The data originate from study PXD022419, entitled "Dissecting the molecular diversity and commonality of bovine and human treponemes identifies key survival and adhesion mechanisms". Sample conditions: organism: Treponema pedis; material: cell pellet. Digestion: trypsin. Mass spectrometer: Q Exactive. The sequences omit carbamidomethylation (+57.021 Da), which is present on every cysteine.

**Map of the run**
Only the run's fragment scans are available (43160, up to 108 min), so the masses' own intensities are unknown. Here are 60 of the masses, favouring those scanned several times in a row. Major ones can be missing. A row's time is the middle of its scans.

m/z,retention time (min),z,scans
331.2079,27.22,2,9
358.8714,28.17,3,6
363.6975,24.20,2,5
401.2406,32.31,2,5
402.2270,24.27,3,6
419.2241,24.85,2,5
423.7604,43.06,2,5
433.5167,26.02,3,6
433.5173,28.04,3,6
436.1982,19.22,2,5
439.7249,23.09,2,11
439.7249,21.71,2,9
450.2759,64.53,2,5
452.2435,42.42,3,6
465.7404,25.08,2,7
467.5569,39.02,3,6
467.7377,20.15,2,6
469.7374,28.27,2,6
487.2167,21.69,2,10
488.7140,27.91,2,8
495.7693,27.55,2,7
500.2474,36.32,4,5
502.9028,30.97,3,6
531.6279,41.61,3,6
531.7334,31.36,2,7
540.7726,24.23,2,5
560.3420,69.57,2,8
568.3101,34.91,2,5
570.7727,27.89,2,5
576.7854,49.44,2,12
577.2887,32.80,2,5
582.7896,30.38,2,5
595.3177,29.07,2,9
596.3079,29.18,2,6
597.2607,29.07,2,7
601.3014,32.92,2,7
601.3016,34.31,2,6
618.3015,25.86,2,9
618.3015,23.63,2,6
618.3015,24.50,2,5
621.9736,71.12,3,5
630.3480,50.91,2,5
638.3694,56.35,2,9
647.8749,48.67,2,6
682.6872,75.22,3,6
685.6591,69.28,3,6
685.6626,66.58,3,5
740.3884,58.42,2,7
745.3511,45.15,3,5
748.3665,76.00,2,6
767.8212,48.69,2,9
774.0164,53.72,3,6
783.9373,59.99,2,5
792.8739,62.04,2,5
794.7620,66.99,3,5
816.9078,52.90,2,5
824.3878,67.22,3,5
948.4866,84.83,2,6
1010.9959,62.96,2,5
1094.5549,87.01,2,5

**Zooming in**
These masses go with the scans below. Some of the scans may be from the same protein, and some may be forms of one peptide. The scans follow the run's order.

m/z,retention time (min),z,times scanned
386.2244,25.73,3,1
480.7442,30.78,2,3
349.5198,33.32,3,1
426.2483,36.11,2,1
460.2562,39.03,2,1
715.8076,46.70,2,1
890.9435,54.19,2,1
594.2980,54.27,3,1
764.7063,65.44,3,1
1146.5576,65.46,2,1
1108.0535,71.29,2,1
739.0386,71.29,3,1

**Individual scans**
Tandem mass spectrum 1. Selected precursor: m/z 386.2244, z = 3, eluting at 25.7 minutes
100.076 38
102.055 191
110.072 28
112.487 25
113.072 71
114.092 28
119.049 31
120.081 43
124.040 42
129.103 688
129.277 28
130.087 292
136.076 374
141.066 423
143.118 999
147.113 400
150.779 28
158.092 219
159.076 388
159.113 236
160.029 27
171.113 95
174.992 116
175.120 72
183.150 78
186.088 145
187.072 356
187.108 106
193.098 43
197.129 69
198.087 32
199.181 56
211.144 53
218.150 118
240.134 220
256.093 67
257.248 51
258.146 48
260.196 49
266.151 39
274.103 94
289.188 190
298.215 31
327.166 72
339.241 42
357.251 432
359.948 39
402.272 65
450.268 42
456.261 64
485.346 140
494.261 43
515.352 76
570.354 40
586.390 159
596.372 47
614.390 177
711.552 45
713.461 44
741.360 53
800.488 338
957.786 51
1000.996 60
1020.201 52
Interpretation: AVGESVEKPLK
Confidence: 99%
From: UDP-glucose 4-epimerase (galE, S5ZXG7, Treponema pedis)
Ion assignments:
100.076 38 ?
102.055 191 imm(E)
110.072 28 ?
112.487 25 ?
113.072 71 ?
114.092 28 ?
119.049 31 ?
120.081 43 ?
124.040 42 ?
129.103 688 y1-H2O
129.277 28 ?
130.087 292 y1-NH3
136.076 374 ?
141.066 423 ?
143.118 999 a2
147.113 400 y1
150.779 28 ?
158.092 219 ?
159.076 388 ?
159.113 236 ?
160.029 27 ?
171.113 95 b2
174.992 116 ?
175.120 72 ?
183.150 78 ?
186.088 145 ?
187.072 356 ?
187.108 106 ?
193.098 43 ?
197.129 69 ?
198.087 32 ?
199.181 56 ?
211.144 53 ?
218.150 118 ?
240.134 220 ?
256.093 67 internal GES-H2O
257.248 51 ?
258.146 48 ?
260.196 49 y2
266.151 39 ?
274.103 94 internal GES
289.188 190 ?
298.215 31 ?
327.166 72 ?
339.241 42 y3-H2O
357.251 432 y3
359.948 39 ?
402.272 65 ?
450.268 42 ?
456.261 64 y8-H2O^2
485.346 140 y4
494.261 43 ?
515.352 76 ?
570.354 40 ?
586.390 159 ?
596.372 47 y5-H2O
614.390 177 y5
711.552 45 ?
713.461 44 y6
741.360 53 ?
800.488 338 y7
957.786 51 ?
1000.996 60 ?
1020.201 52 ?

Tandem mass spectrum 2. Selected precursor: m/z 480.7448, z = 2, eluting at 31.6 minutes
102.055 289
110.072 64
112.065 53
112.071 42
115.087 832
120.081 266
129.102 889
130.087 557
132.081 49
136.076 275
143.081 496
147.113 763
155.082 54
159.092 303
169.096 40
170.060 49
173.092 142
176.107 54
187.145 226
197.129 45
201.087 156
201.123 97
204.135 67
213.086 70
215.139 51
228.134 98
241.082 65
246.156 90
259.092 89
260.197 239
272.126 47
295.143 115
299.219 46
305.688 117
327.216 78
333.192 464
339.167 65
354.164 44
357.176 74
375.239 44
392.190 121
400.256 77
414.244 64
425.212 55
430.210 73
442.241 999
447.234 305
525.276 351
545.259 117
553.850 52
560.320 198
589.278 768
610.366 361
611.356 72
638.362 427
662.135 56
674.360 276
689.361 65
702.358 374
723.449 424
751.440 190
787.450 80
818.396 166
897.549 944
Interpretation: AAEELNWK
Confidence: 99%
From: UDP-glucose 4-epimerase (galE, S5ZXG7, Treponema pedis)
Ion assignments:
102.055 289 imm(E)
110.072 64 ?
112.065 53 ?
112.071 42 ?
115.087 832 a2
120.081 266 ?
129.102 889 y1-H2O
130.087 557 y1-NH3
132.081 49 ?
136.076 275 ?
143.081 496 b2
147.113 763 y1
155.082 54 ?
159.092 303 imm(W)
169.096 40 ?
170.060 49 ?
173.092 142 ?
176.107 54 ?
187.145 226 ?
197.129 45 ?
201.087 156 ?
201.123 97 ?
204.135 67 ?
213.086 70 ?
215.139 51 ?
228.134 98 ?
241.082 65 ?
246.156 90 ?
259.092 89 ?
260.197 239 ?
272.126 47 b3
295.143 115 ?
299.219 46 ?
305.688 117 ?
327.216 78 ?
333.192 464 y2
339.167 65 internal ELN-H2O
354.164 44 ?
357.176 74 internal ELN
375.239 44 ?
392.190 121 ?
400.256 77 ?
414.244 64 ?
425.212 55 ?
430.210 73 y3-NH3
442.241 999 ?
447.234 305 y3
525.276 351 ?
545.259 117 ?
553.850 52 ?
560.320 198 y4
589.278 768 ?
610.366 361 ?
611.356 72 ?
638.362 427 ?
662.135 56 ?
674.360 276 ?
689.361 65 y5
702.358 374 ?
723.449 424 ?
751.440 190 ?
787.450 80 ?
818.396 166 y6
897.549 944 ?

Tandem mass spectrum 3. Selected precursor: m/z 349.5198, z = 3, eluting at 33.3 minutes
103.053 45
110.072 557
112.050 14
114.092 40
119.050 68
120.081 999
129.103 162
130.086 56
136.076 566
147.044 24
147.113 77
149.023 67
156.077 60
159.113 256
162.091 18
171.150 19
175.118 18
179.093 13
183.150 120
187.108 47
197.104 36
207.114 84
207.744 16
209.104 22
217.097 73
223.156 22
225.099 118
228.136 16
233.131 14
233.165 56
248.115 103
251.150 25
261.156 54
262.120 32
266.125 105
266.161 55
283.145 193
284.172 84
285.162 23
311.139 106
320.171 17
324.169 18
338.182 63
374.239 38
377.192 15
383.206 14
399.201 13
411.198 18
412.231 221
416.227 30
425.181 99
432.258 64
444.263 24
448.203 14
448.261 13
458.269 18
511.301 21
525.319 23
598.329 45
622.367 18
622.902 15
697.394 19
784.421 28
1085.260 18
Interpretation: YFNPIGAHK
Confidence: 99%
From: UDP-glucose 4-epimerase (galE, S5ZXG7, Treponema pedis)
Ion assignments:
103.053 45 ?
110.072 557 imm(H)
112.050 14 ?
114.092 40 ?
119.050 68 ?
120.081 999 imm(F)
129.103 162 y1-H2O
130.086 56 y1-NH3
136.076 566 imm(Y)
147.044 24 ?
147.113 77 y1
149.023 67 ?
156.077 60 ?
159.113 256 ?
162.091 18 ?
171.150 19 ?
175.118 18 ?
179.093 13 ?
183.150 120 ?
187.108 47 ?
197.104 36 ?
207.114 84 ?
207.744 16 ?
209.104 22 internal AH
217.097 73 ?
223.156 22 ?
225.099 118 ?
228.136 16 ?
233.131 14 ?
233.165 56 ?
248.115 103 ?
251.150 25 ?
261.156 54 ?
262.120 32 internal FN
266.125 105 internal GAH
266.161 55 y2-H2O
283.145 193 a2
284.172 84 y2
285.162 23 ?
311.139 106 b2
320.171 17 ?
324.169 18 ?
338.182 63 y3-NH3
374.239 38 ?
377.192 15 ?
383.206 14 ?
399.201 13 ?
411.198 18 ?
412.231 221 y4
416.227 30 ?
425.181 99 b3
432.258 64 ?
444.263 24 ?
448.203 14 ?
448.261 13 ?
458.269 18 ?
511.301 21 ?
525.319 23 y5
598.329 45 ?
622.367 18 y6
622.902 15 ?
697.394 19 ?
784.421 28 ?
1085.260 18 ?

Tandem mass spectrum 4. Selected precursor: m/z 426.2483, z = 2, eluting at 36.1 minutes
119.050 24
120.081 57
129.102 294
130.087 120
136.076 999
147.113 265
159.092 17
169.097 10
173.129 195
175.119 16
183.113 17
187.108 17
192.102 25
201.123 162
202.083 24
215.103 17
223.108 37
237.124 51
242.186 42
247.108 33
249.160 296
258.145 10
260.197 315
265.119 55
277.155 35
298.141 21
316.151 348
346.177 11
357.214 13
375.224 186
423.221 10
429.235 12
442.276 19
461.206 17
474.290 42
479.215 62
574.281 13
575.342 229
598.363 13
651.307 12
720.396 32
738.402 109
Interpretation: LYTVDLK
Confidence: 99%
From: UDP-glucose 4-epimerase (galE, S5ZXG7, Treponema pedis)
Ion assignments:
119.050 24 ?
120.081 57 ?
129.102 294 y1-H2O
130.087 120 y1-NH3
136.076 999 imm(Y)
147.113 265 y1
159.092 17 ?
169.097 10 ?
173.129 195 internal TV-CO
175.119 16 ?
183.113 17 internal TV-H2O
187.108 17 internal VD-CO
192.102 25 ?
201.123 162 internal TV
202.083 24 ?
215.103 17 internal VD
223.108 37 ?
237.124 51 internal YT-CO
242.186 42 y2-H2O
247.108 33 internal YT-H2O
249.160 296 a2
258.145 10 ?
260.197 315 y2
265.119 55 internal YT
277.155 35 b2
298.141 21 internal TVD-H2O
316.151 348 internal TVD
346.177 11 ?
357.214 13 y3-H2O
375.224 186 y3
423.221 10 ?
429.235 12 internal TVDL
442.276 19 ?
461.206 17 ?
474.290 42 y4
479.215 62 internal YTVD
574.281 13 ?
575.342 229 y5
598.363 13 ?
651.307 12 ?
720.396 32 y6-H2O
738.402 109 y6

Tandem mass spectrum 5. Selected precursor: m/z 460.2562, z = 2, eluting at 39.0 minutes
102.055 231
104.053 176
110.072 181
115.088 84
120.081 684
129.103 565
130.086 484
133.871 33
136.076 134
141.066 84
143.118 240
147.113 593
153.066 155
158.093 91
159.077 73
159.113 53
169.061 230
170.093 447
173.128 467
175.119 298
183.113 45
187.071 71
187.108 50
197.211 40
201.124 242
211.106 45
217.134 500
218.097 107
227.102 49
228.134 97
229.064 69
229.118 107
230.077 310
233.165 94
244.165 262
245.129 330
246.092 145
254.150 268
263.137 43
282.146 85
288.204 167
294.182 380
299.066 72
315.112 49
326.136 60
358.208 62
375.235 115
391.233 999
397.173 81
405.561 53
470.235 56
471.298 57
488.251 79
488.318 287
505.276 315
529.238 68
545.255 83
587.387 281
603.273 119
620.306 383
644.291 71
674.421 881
Interpretation: NMSVISLR
Confidence: 95%
From: UDP-glucose 4-epimerase (galE, S5ZXG7, Treponema pedis)
Ion assignments:
102.055 231 ?
104.053 176 imm(M)
110.072 181 ?
115.088 84 ?
120.081 684 ?
129.103 565 ?
130.086 484 ?
133.871 33 ?
136.076 134 ?
141.066 84 ?
143.118 240 ?
147.113 593 ?
153.066 155 ?
158.093 91 y1-NH3
159.077 73 ?
159.113 53 ?
169.061 230 ?
170.093 447 ?
173.128 467 ?
175.119 298 y1
183.113 45 ?
187.071 71 ?
187.108 50 ?
197.211 40 ?
201.124 242 ?
211.106 45 ?
217.134 500 ?
218.097 107 a2
227.102 49 ?
228.134 97 ?
229.064 69 b2-NH3
229.118 107 ?
230.077 310 ?
233.165 94 ?
244.165 262 ?
245.129 330 ?
246.092 145 b2
254.150 268 ?
263.137 43 ?
282.146 85 ?
288.204 167 y2
294.182 380 ?
299.066 72 ?
315.112 49 b3-H2O
326.136 60 ?
358.208 62 y3-NH3
375.235 115 y3
391.233 999 ?
397.173 81 ?
405.561 53 ?
470.235 56 ?
471.298 57 y4-NH3
488.251 79 ?
488.318 287 y4
505.276 315 ?
529.238 68 ?
545.255 83 ?
587.387 281 y5
603.273 119 ?
620.306 383 ?
644.291 71 ?
674.421 881 y6

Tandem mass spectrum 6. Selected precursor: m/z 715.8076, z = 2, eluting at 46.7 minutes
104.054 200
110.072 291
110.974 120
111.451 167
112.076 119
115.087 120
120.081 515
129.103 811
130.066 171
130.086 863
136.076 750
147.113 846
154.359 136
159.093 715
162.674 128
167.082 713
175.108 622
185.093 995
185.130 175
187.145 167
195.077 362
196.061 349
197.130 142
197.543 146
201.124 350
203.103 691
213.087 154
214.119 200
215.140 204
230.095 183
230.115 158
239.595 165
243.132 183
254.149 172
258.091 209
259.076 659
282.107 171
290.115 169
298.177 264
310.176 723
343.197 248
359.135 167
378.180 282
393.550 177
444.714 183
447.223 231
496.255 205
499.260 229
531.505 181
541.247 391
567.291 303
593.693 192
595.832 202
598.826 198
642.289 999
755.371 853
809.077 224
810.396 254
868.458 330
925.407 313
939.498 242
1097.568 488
Interpretation: EM[Oxidation]TQDGWAWYK
Confidence: 90%
From: UDP-glucose 4-epimerase (galE, S5ZXG7, Treponema pedis)
Ion assignments:
104.054 200 imm(M)
110.072 291 ?
110.974 120 ?
111.451 167 ?
112.076 119 ?
115.087 120 ?
120.081 515 ?
129.103 811 y1-H2O
130.066 171 ?
130.086 863 y1-NH3
136.076 750 imm(Y)
147.113 846 y1
154.359 136 ?
159.093 715 imm(W)
162.674 128 ?
167.082 713 ?
175.108 622 ?
185.093 995 ?
185.130 175 ?
187.145 167 ?
195.077 362 ?
196.061 349 ?
197.130 142 ?
197.543 146 ?
201.124 350 ?
203.103 691 ?
213.087 154 b2-CH4SO
214.119 200 ?
215.140 204 ?
230.095 183 ?
230.115 158 ?
239.595 165 ?
243.132 183 ?
254.149 172 ?
258.091 209 ?
259.076 659 b2-H2O
282.107 171 ?
290.115 169 ?
298.177 264 ?
310.176 723 y2
343.197 248 ?
359.135 167 internal DGW
378.180 282 ?
393.550 177 ?
444.714 183 ?
447.223 231 ?
496.255 205 y3
499.260 229 ?
531.505 181 ?
541.247 391 ?
567.291 303 y4
593.693 192 ?
595.832 202 ?
598.826 198 ?
642.289 999 y10-H2O^2
755.371 853 ?
809.077 224 ?
810.396 254 y6
868.458 330 ?
925.407 313 y7
939.498 242 ?
1097.568 488 ?

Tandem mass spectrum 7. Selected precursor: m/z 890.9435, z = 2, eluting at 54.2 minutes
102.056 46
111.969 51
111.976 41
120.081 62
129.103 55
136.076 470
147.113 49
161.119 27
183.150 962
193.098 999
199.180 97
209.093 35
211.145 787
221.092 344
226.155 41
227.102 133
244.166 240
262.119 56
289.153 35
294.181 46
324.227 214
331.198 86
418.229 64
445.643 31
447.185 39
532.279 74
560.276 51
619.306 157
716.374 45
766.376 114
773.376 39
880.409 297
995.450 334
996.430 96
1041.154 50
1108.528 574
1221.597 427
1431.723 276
Interpretation: GYEPIILDNFSNSSPK
Confidence: 99%
From: UDP-glucose 4-epimerase (galE, S5ZXG7, Treponema pedis)
Ion assignments:
102.056 46 imm(E)
111.969 51 ?
111.976 41 ?
120.081 62 imm(F)
129.103 55 y1-H2O
136.076 470 imm(Y)
147.113 49 y1
161.119 27 ?
183.150 962 internal PI-CO
193.098 999 a2
199.180 97 ?
209.093 35 internal EP-H2O
211.145 787 internal PI
221.092 344 b2
226.155 41 y2-H2O
227.102 133 internal EP
244.166 240 y2
262.119 56 internal NF
289.153 35 ?
294.181 46 ?
324.227 214 internal PII
331.198 86 y3
418.229 64 y4
445.643 31 ?
447.185 39 b4
532.279 74 y5
560.276 51 b5
619.306 157 y6
716.374 45 y13^2
766.376 114 y7
773.376 39 ?
880.409 297 y8
995.450 334 y9
996.430 96 ?
1041.154 50 ?
1108.528 574 y10
1221.597 427 y11
1431.723 276 y13

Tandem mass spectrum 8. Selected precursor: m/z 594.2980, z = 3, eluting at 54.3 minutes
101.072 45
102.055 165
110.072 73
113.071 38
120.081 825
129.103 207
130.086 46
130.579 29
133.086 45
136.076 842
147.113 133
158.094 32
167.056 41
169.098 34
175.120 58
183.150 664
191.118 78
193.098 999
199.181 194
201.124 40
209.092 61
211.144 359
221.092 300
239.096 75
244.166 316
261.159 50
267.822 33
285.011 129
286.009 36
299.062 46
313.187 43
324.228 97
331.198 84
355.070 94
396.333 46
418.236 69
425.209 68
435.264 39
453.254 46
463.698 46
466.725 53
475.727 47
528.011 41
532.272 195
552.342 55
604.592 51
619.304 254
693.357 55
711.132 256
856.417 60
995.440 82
Same neutral mass as scan 7, at another charge and at about the same time. The peaks in common include scan 7's b2, y1, y2, y3, y5, y6 and y9.
Interpretation: GYEPIILDNFSNSSPK
Confidence: 99%
From: UDP-glucose 4-epimerase (galE, S5ZXG7, Treponema pedis)
Ion assignments:
101.072 45 ?
102.055 165 imm(E)
110.072 73 ?
113.071 38 ?
120.081 825 imm(F)
129.103 207 y1-H2O
130.086 46 y1-NH3
130.579 29 ?
133.086 45 ?
136.076 842 imm(Y)
147.113 133 y1
158.094 32 ?
167.056 41 ?
169.098 34 ?
175.120 58 ?
183.150 664 internal PI-CO
191.118 78 ?
193.098 999 a2
199.181 194 ?
201.124 40 ?
209.092 61 ?
211.144 359 internal PI
221.092 300 b2
239.096 75 ?
244.166 316 y2
261.159 50 ?
267.822 33 ?
285.011 129 ?
286.009 36 ?
299.062 46 ?
313.187 43 y3-H2O
324.228 97 internal PII
331.198 84 y3
355.070 94 ?
396.333 46 ?
418.236 69 ?
425.209 68 ?
435.264 39 ?
453.254 46 ?
463.698 46 ?
466.725 53 ?
475.727 47 ?
528.011 41 ?
532.272 195 y5
552.342 55 internal PIILD
604.592 51 ?
619.304 254 y6
693.357 55 ?
711.132 256 ?
856.417 60 ?
995.440 82 y9

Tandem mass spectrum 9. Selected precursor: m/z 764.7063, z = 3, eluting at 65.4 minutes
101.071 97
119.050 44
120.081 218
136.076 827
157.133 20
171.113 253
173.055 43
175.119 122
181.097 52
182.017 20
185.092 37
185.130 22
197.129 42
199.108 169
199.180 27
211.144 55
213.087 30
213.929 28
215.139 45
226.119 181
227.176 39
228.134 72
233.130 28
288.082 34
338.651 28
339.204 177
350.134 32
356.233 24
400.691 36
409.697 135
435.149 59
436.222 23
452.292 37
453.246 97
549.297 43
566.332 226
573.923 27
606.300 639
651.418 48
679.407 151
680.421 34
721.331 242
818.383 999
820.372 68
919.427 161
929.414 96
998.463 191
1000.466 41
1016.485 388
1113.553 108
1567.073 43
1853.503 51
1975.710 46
Interpretation: LPQLNIFGDDYPTPDGTCIR
Confidence: 99%
From: UDP-glucose 4-epimerase (galE, S5ZXG7, Treponema pedis)
Ion assignments:
101.071 97 imm(Q)
119.050 44 ?
120.081 218 imm(F)
136.076 827 imm(Y)
157.133 20 ?
171.113 253 internal PT-CO
173.055 43 internal GD
175.119 122 y1
181.097 52 internal PT-H2O
182.017 20 ?
185.092 37 internal PD-CO
185.130 22 ?
197.129 42 ?
199.108 169 internal PT
199.180 27 ?
211.144 55 b2
213.087 30 internal PD
213.929 28 ?
215.139 45 ?
226.119 181 internal PQ
227.176 39 ?
228.134 72 internal LN
233.130 28 ?
288.082 34 internal GDD
338.651 28 ?
339.204 177 b3
350.134 32 ?
356.233 24 ?
400.691 36 y7-H2O^2
409.697 135 y7^2
435.149 59 internal FGDD
436.222 23 ?
452.292 37 b4
453.246 97 internal PQLN
549.297 43 b5-NH3
566.332 226 b5
573.923 27 ?
606.300 639 y5
651.418 48 a6
679.407 151 b6
680.421 34 ?
721.331 242 y6
818.383 999 y7
820.372 68 ?
919.427 161 y8
929.414 96 ?
998.463 191 y9-H2O
1000.466 41 ?
1016.485 388 y9
1113.553 108 b10
1567.073 43 ?
1853.503 51 ?
1975.710 46 ?

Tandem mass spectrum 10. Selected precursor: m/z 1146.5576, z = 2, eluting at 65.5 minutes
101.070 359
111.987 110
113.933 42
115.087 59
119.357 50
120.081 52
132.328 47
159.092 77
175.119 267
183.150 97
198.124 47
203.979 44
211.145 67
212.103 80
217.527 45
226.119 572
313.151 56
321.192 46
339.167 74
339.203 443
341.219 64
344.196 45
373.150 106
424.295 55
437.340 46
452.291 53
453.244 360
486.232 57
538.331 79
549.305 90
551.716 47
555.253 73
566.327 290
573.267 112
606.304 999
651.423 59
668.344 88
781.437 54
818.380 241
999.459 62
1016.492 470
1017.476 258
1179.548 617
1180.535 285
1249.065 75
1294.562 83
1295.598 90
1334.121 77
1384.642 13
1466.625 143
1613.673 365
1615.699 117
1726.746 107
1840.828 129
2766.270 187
Same neutral mass as scan 9, in a different charge state and at about the same time. The peaks in common include scan 9's b2, b3, b4, b5, y1, y5, y7 and y9.
Interpretation: LPQLNIFGDDYPTPDGTCIR
Confidence: 99%
From: UDP-glucose 4-epimerase (galE, S5ZXG7, Treponema pedis)
Ion assignments:
101.070 359 imm(Q)
111.987 110 ?
113.933 42 ?
115.087 59 ?
119.357 50 ?
120.081 52 imm(F)
132.328 47 ?
159.092 77 ?
175.119 267 y1
183.150 97 a2
198.124 47 internal PQ-CO
203.979 44 ?
211.145 67 b2
212.103 80 ?
217.527 45 ?
226.119 572 internal PQ
313.151 56 ?
321.192 46 b3-H2O
339.167 74 ?
339.203 443 b3
341.219 64 internal LNI
344.196 45 ?
373.150 106 ?
424.295 55 a4
437.340 46 ?
452.291 53 b4
453.244 360 internal PQLN
486.232 57 ?
538.331 79 ?
549.305 90 b5-NH3
551.716 47 ?
555.253 73 ?
566.327 290 b5
573.267 112 ?
606.304 999 y5
651.423 59 ?
668.344 88 ?
781.437 54 ?
818.380 241 y7
999.459 62 y9-NH3
1016.492 470 y9
1017.476 258 ?
1179.548 617 y10
1180.535 285 ?
1249.065 75 ?
1294.562 83 y11
1295.598 90 ?
1334.121 77 ?
1384.642 13 ?
1466.625 143 y13
1613.673 365 y14
1615.699 117 ?
1726.746 107 y15
1840.828 129 y16
2766.270 187 ?

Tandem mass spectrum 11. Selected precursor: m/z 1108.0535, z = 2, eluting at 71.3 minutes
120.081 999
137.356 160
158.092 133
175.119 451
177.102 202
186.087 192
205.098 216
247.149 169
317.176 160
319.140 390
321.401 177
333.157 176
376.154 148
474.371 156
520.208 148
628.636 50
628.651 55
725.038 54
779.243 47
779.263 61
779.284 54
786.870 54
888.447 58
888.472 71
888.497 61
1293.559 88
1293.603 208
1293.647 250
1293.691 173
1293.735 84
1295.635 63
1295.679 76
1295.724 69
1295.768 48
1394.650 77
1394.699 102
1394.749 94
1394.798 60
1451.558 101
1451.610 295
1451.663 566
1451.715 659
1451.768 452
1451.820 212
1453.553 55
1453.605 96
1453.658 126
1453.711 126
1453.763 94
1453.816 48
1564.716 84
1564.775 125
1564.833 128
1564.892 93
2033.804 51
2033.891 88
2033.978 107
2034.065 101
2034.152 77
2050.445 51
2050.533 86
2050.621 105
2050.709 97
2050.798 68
Interpretation: GFNAFNLGTGQGYSVWEIVR
Confidence: 90%
From: UDP-glucose 4-epimerase (galE, S5ZXG7, Treponema pedis)
Ion assignments:
120.081 999 imm(F)
137.356 160 ?
158.092 133 y1-NH3
175.119 451 y1
177.102 202 a2
186.087 192 ?
205.098 216 b2
247.149 169 ?
317.176 160 ?
319.140 390 b3
321.401 177 ?
333.157 176 internal FNA
376.154 148 ?
474.371 156 ?
520.208 148 ?
628.636 50 ?
628.651 55 ?
725.038 54 ?
779.243 47 ?
779.263 61 ?
779.284 54 ?
786.870 54 ?
888.447 58 ?
888.472 71 ?
888.497 61 y7
1293.559 88 ?
1293.603 208 ?
1293.647 250 y11
1293.691 173 ?
1293.735 84 ?
1295.635 63 ?
1295.679 76 ?
1295.724 69 ?
1295.768 48 ?
1394.650 77 ?
1394.699 102 y12
1394.749 94 ?
1394.798 60 ?
1451.558 101 ?
1451.610 295 ?
1451.663 566 ?
1451.715 659 y13
1451.768 452 ?
1451.820 212 ?
1453.553 55 ?
1453.605 96 ?
1453.658 126 ?
1453.711 126 ?
1453.763 94 ?
1453.816 48 ?
1564.716 84 ?
1564.775 125 ?
1564.833 128 y14
1564.892 93 ?
2033.804 51 ?
2033.891 88 ?
2033.978 107 ?
2034.065 101 ?
2034.152 77 ?
2050.445 51 ?
2050.533 86 ?
2050.621 105 ?
2050.709 97 ?
2050.798 68 ?

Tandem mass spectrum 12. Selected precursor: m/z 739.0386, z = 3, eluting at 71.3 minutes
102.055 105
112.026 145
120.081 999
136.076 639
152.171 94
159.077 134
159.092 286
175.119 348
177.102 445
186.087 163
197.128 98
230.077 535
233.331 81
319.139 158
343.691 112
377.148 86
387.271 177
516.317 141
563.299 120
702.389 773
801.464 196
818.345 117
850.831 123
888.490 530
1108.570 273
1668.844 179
The same neutral mass as scan 11, at another charge and at about the same time. Shared peaks include scan 11's b3, y1 and y7.
Interpretation: GFNAFNLGTGQGYSVWEIVR
Confidence: 90%
From: UDP-glucose 4-epimerase (galE, S5ZXG7, Treponema pedis)
Ion assignments:
102.055 105 imm(E)
112.026 145 ?
120.081 999 imm(F)
136.076 639 imm(Y)
152.171 94 ?
159.077 134 internal GT
159.092 286 imm(W)
175.119 348 y1
177.102 445 a2
186.087 163 internal NA
197.128 98 ?
230.077 535 ?
233.331 81 ?
319.139 158 b3
343.691 112 ?
377.148 86 ?
387.271 177 y3
516.317 141 y4
563.299 120 ?
702.389 773 y5
801.464 196 y6
818.345 117 ?
850.831 123 ?
888.490 530 y7
1108.570 273 y9
1668.844 179 ?

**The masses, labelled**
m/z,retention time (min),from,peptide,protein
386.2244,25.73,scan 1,AVGESVEKPLK,galE
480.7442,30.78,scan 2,AAEELNWK,galE
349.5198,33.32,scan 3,YFNPIGAHK,galE
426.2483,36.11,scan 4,LYTVDLK,galE
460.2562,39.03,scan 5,NMSVISLR,galE
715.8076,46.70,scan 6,EM[Oxidation]TQDGWAWYK,galE
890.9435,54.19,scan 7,GYEPIILDNFSNSSPK,galE
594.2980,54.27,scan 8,GYEPIILDNFSNSSPK,galE
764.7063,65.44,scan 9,LPQLNIFGDDYPTPDGTCIR,galE
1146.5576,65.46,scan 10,LPQLNIFGDDYPTPDGTCIR,galE
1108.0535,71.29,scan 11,GFNAFNLGTGQGYSVWEIVR,galE
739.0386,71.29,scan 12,GFNAFNLGTGQGYSVWEIVR,galE

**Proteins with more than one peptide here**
- Scans 1, 2, 3, 4, 5, 6, 7, 8, 9, 10, 11 and 12: 9 peptides of UDP-glucose 4-epimerase (galE, S5ZXG7, Treponema pedis). These scans cover residues 26-41, 56-62, 87-97, 170-186, 213-232, 257-276, 308-315 and 322-332 of its 340 residues.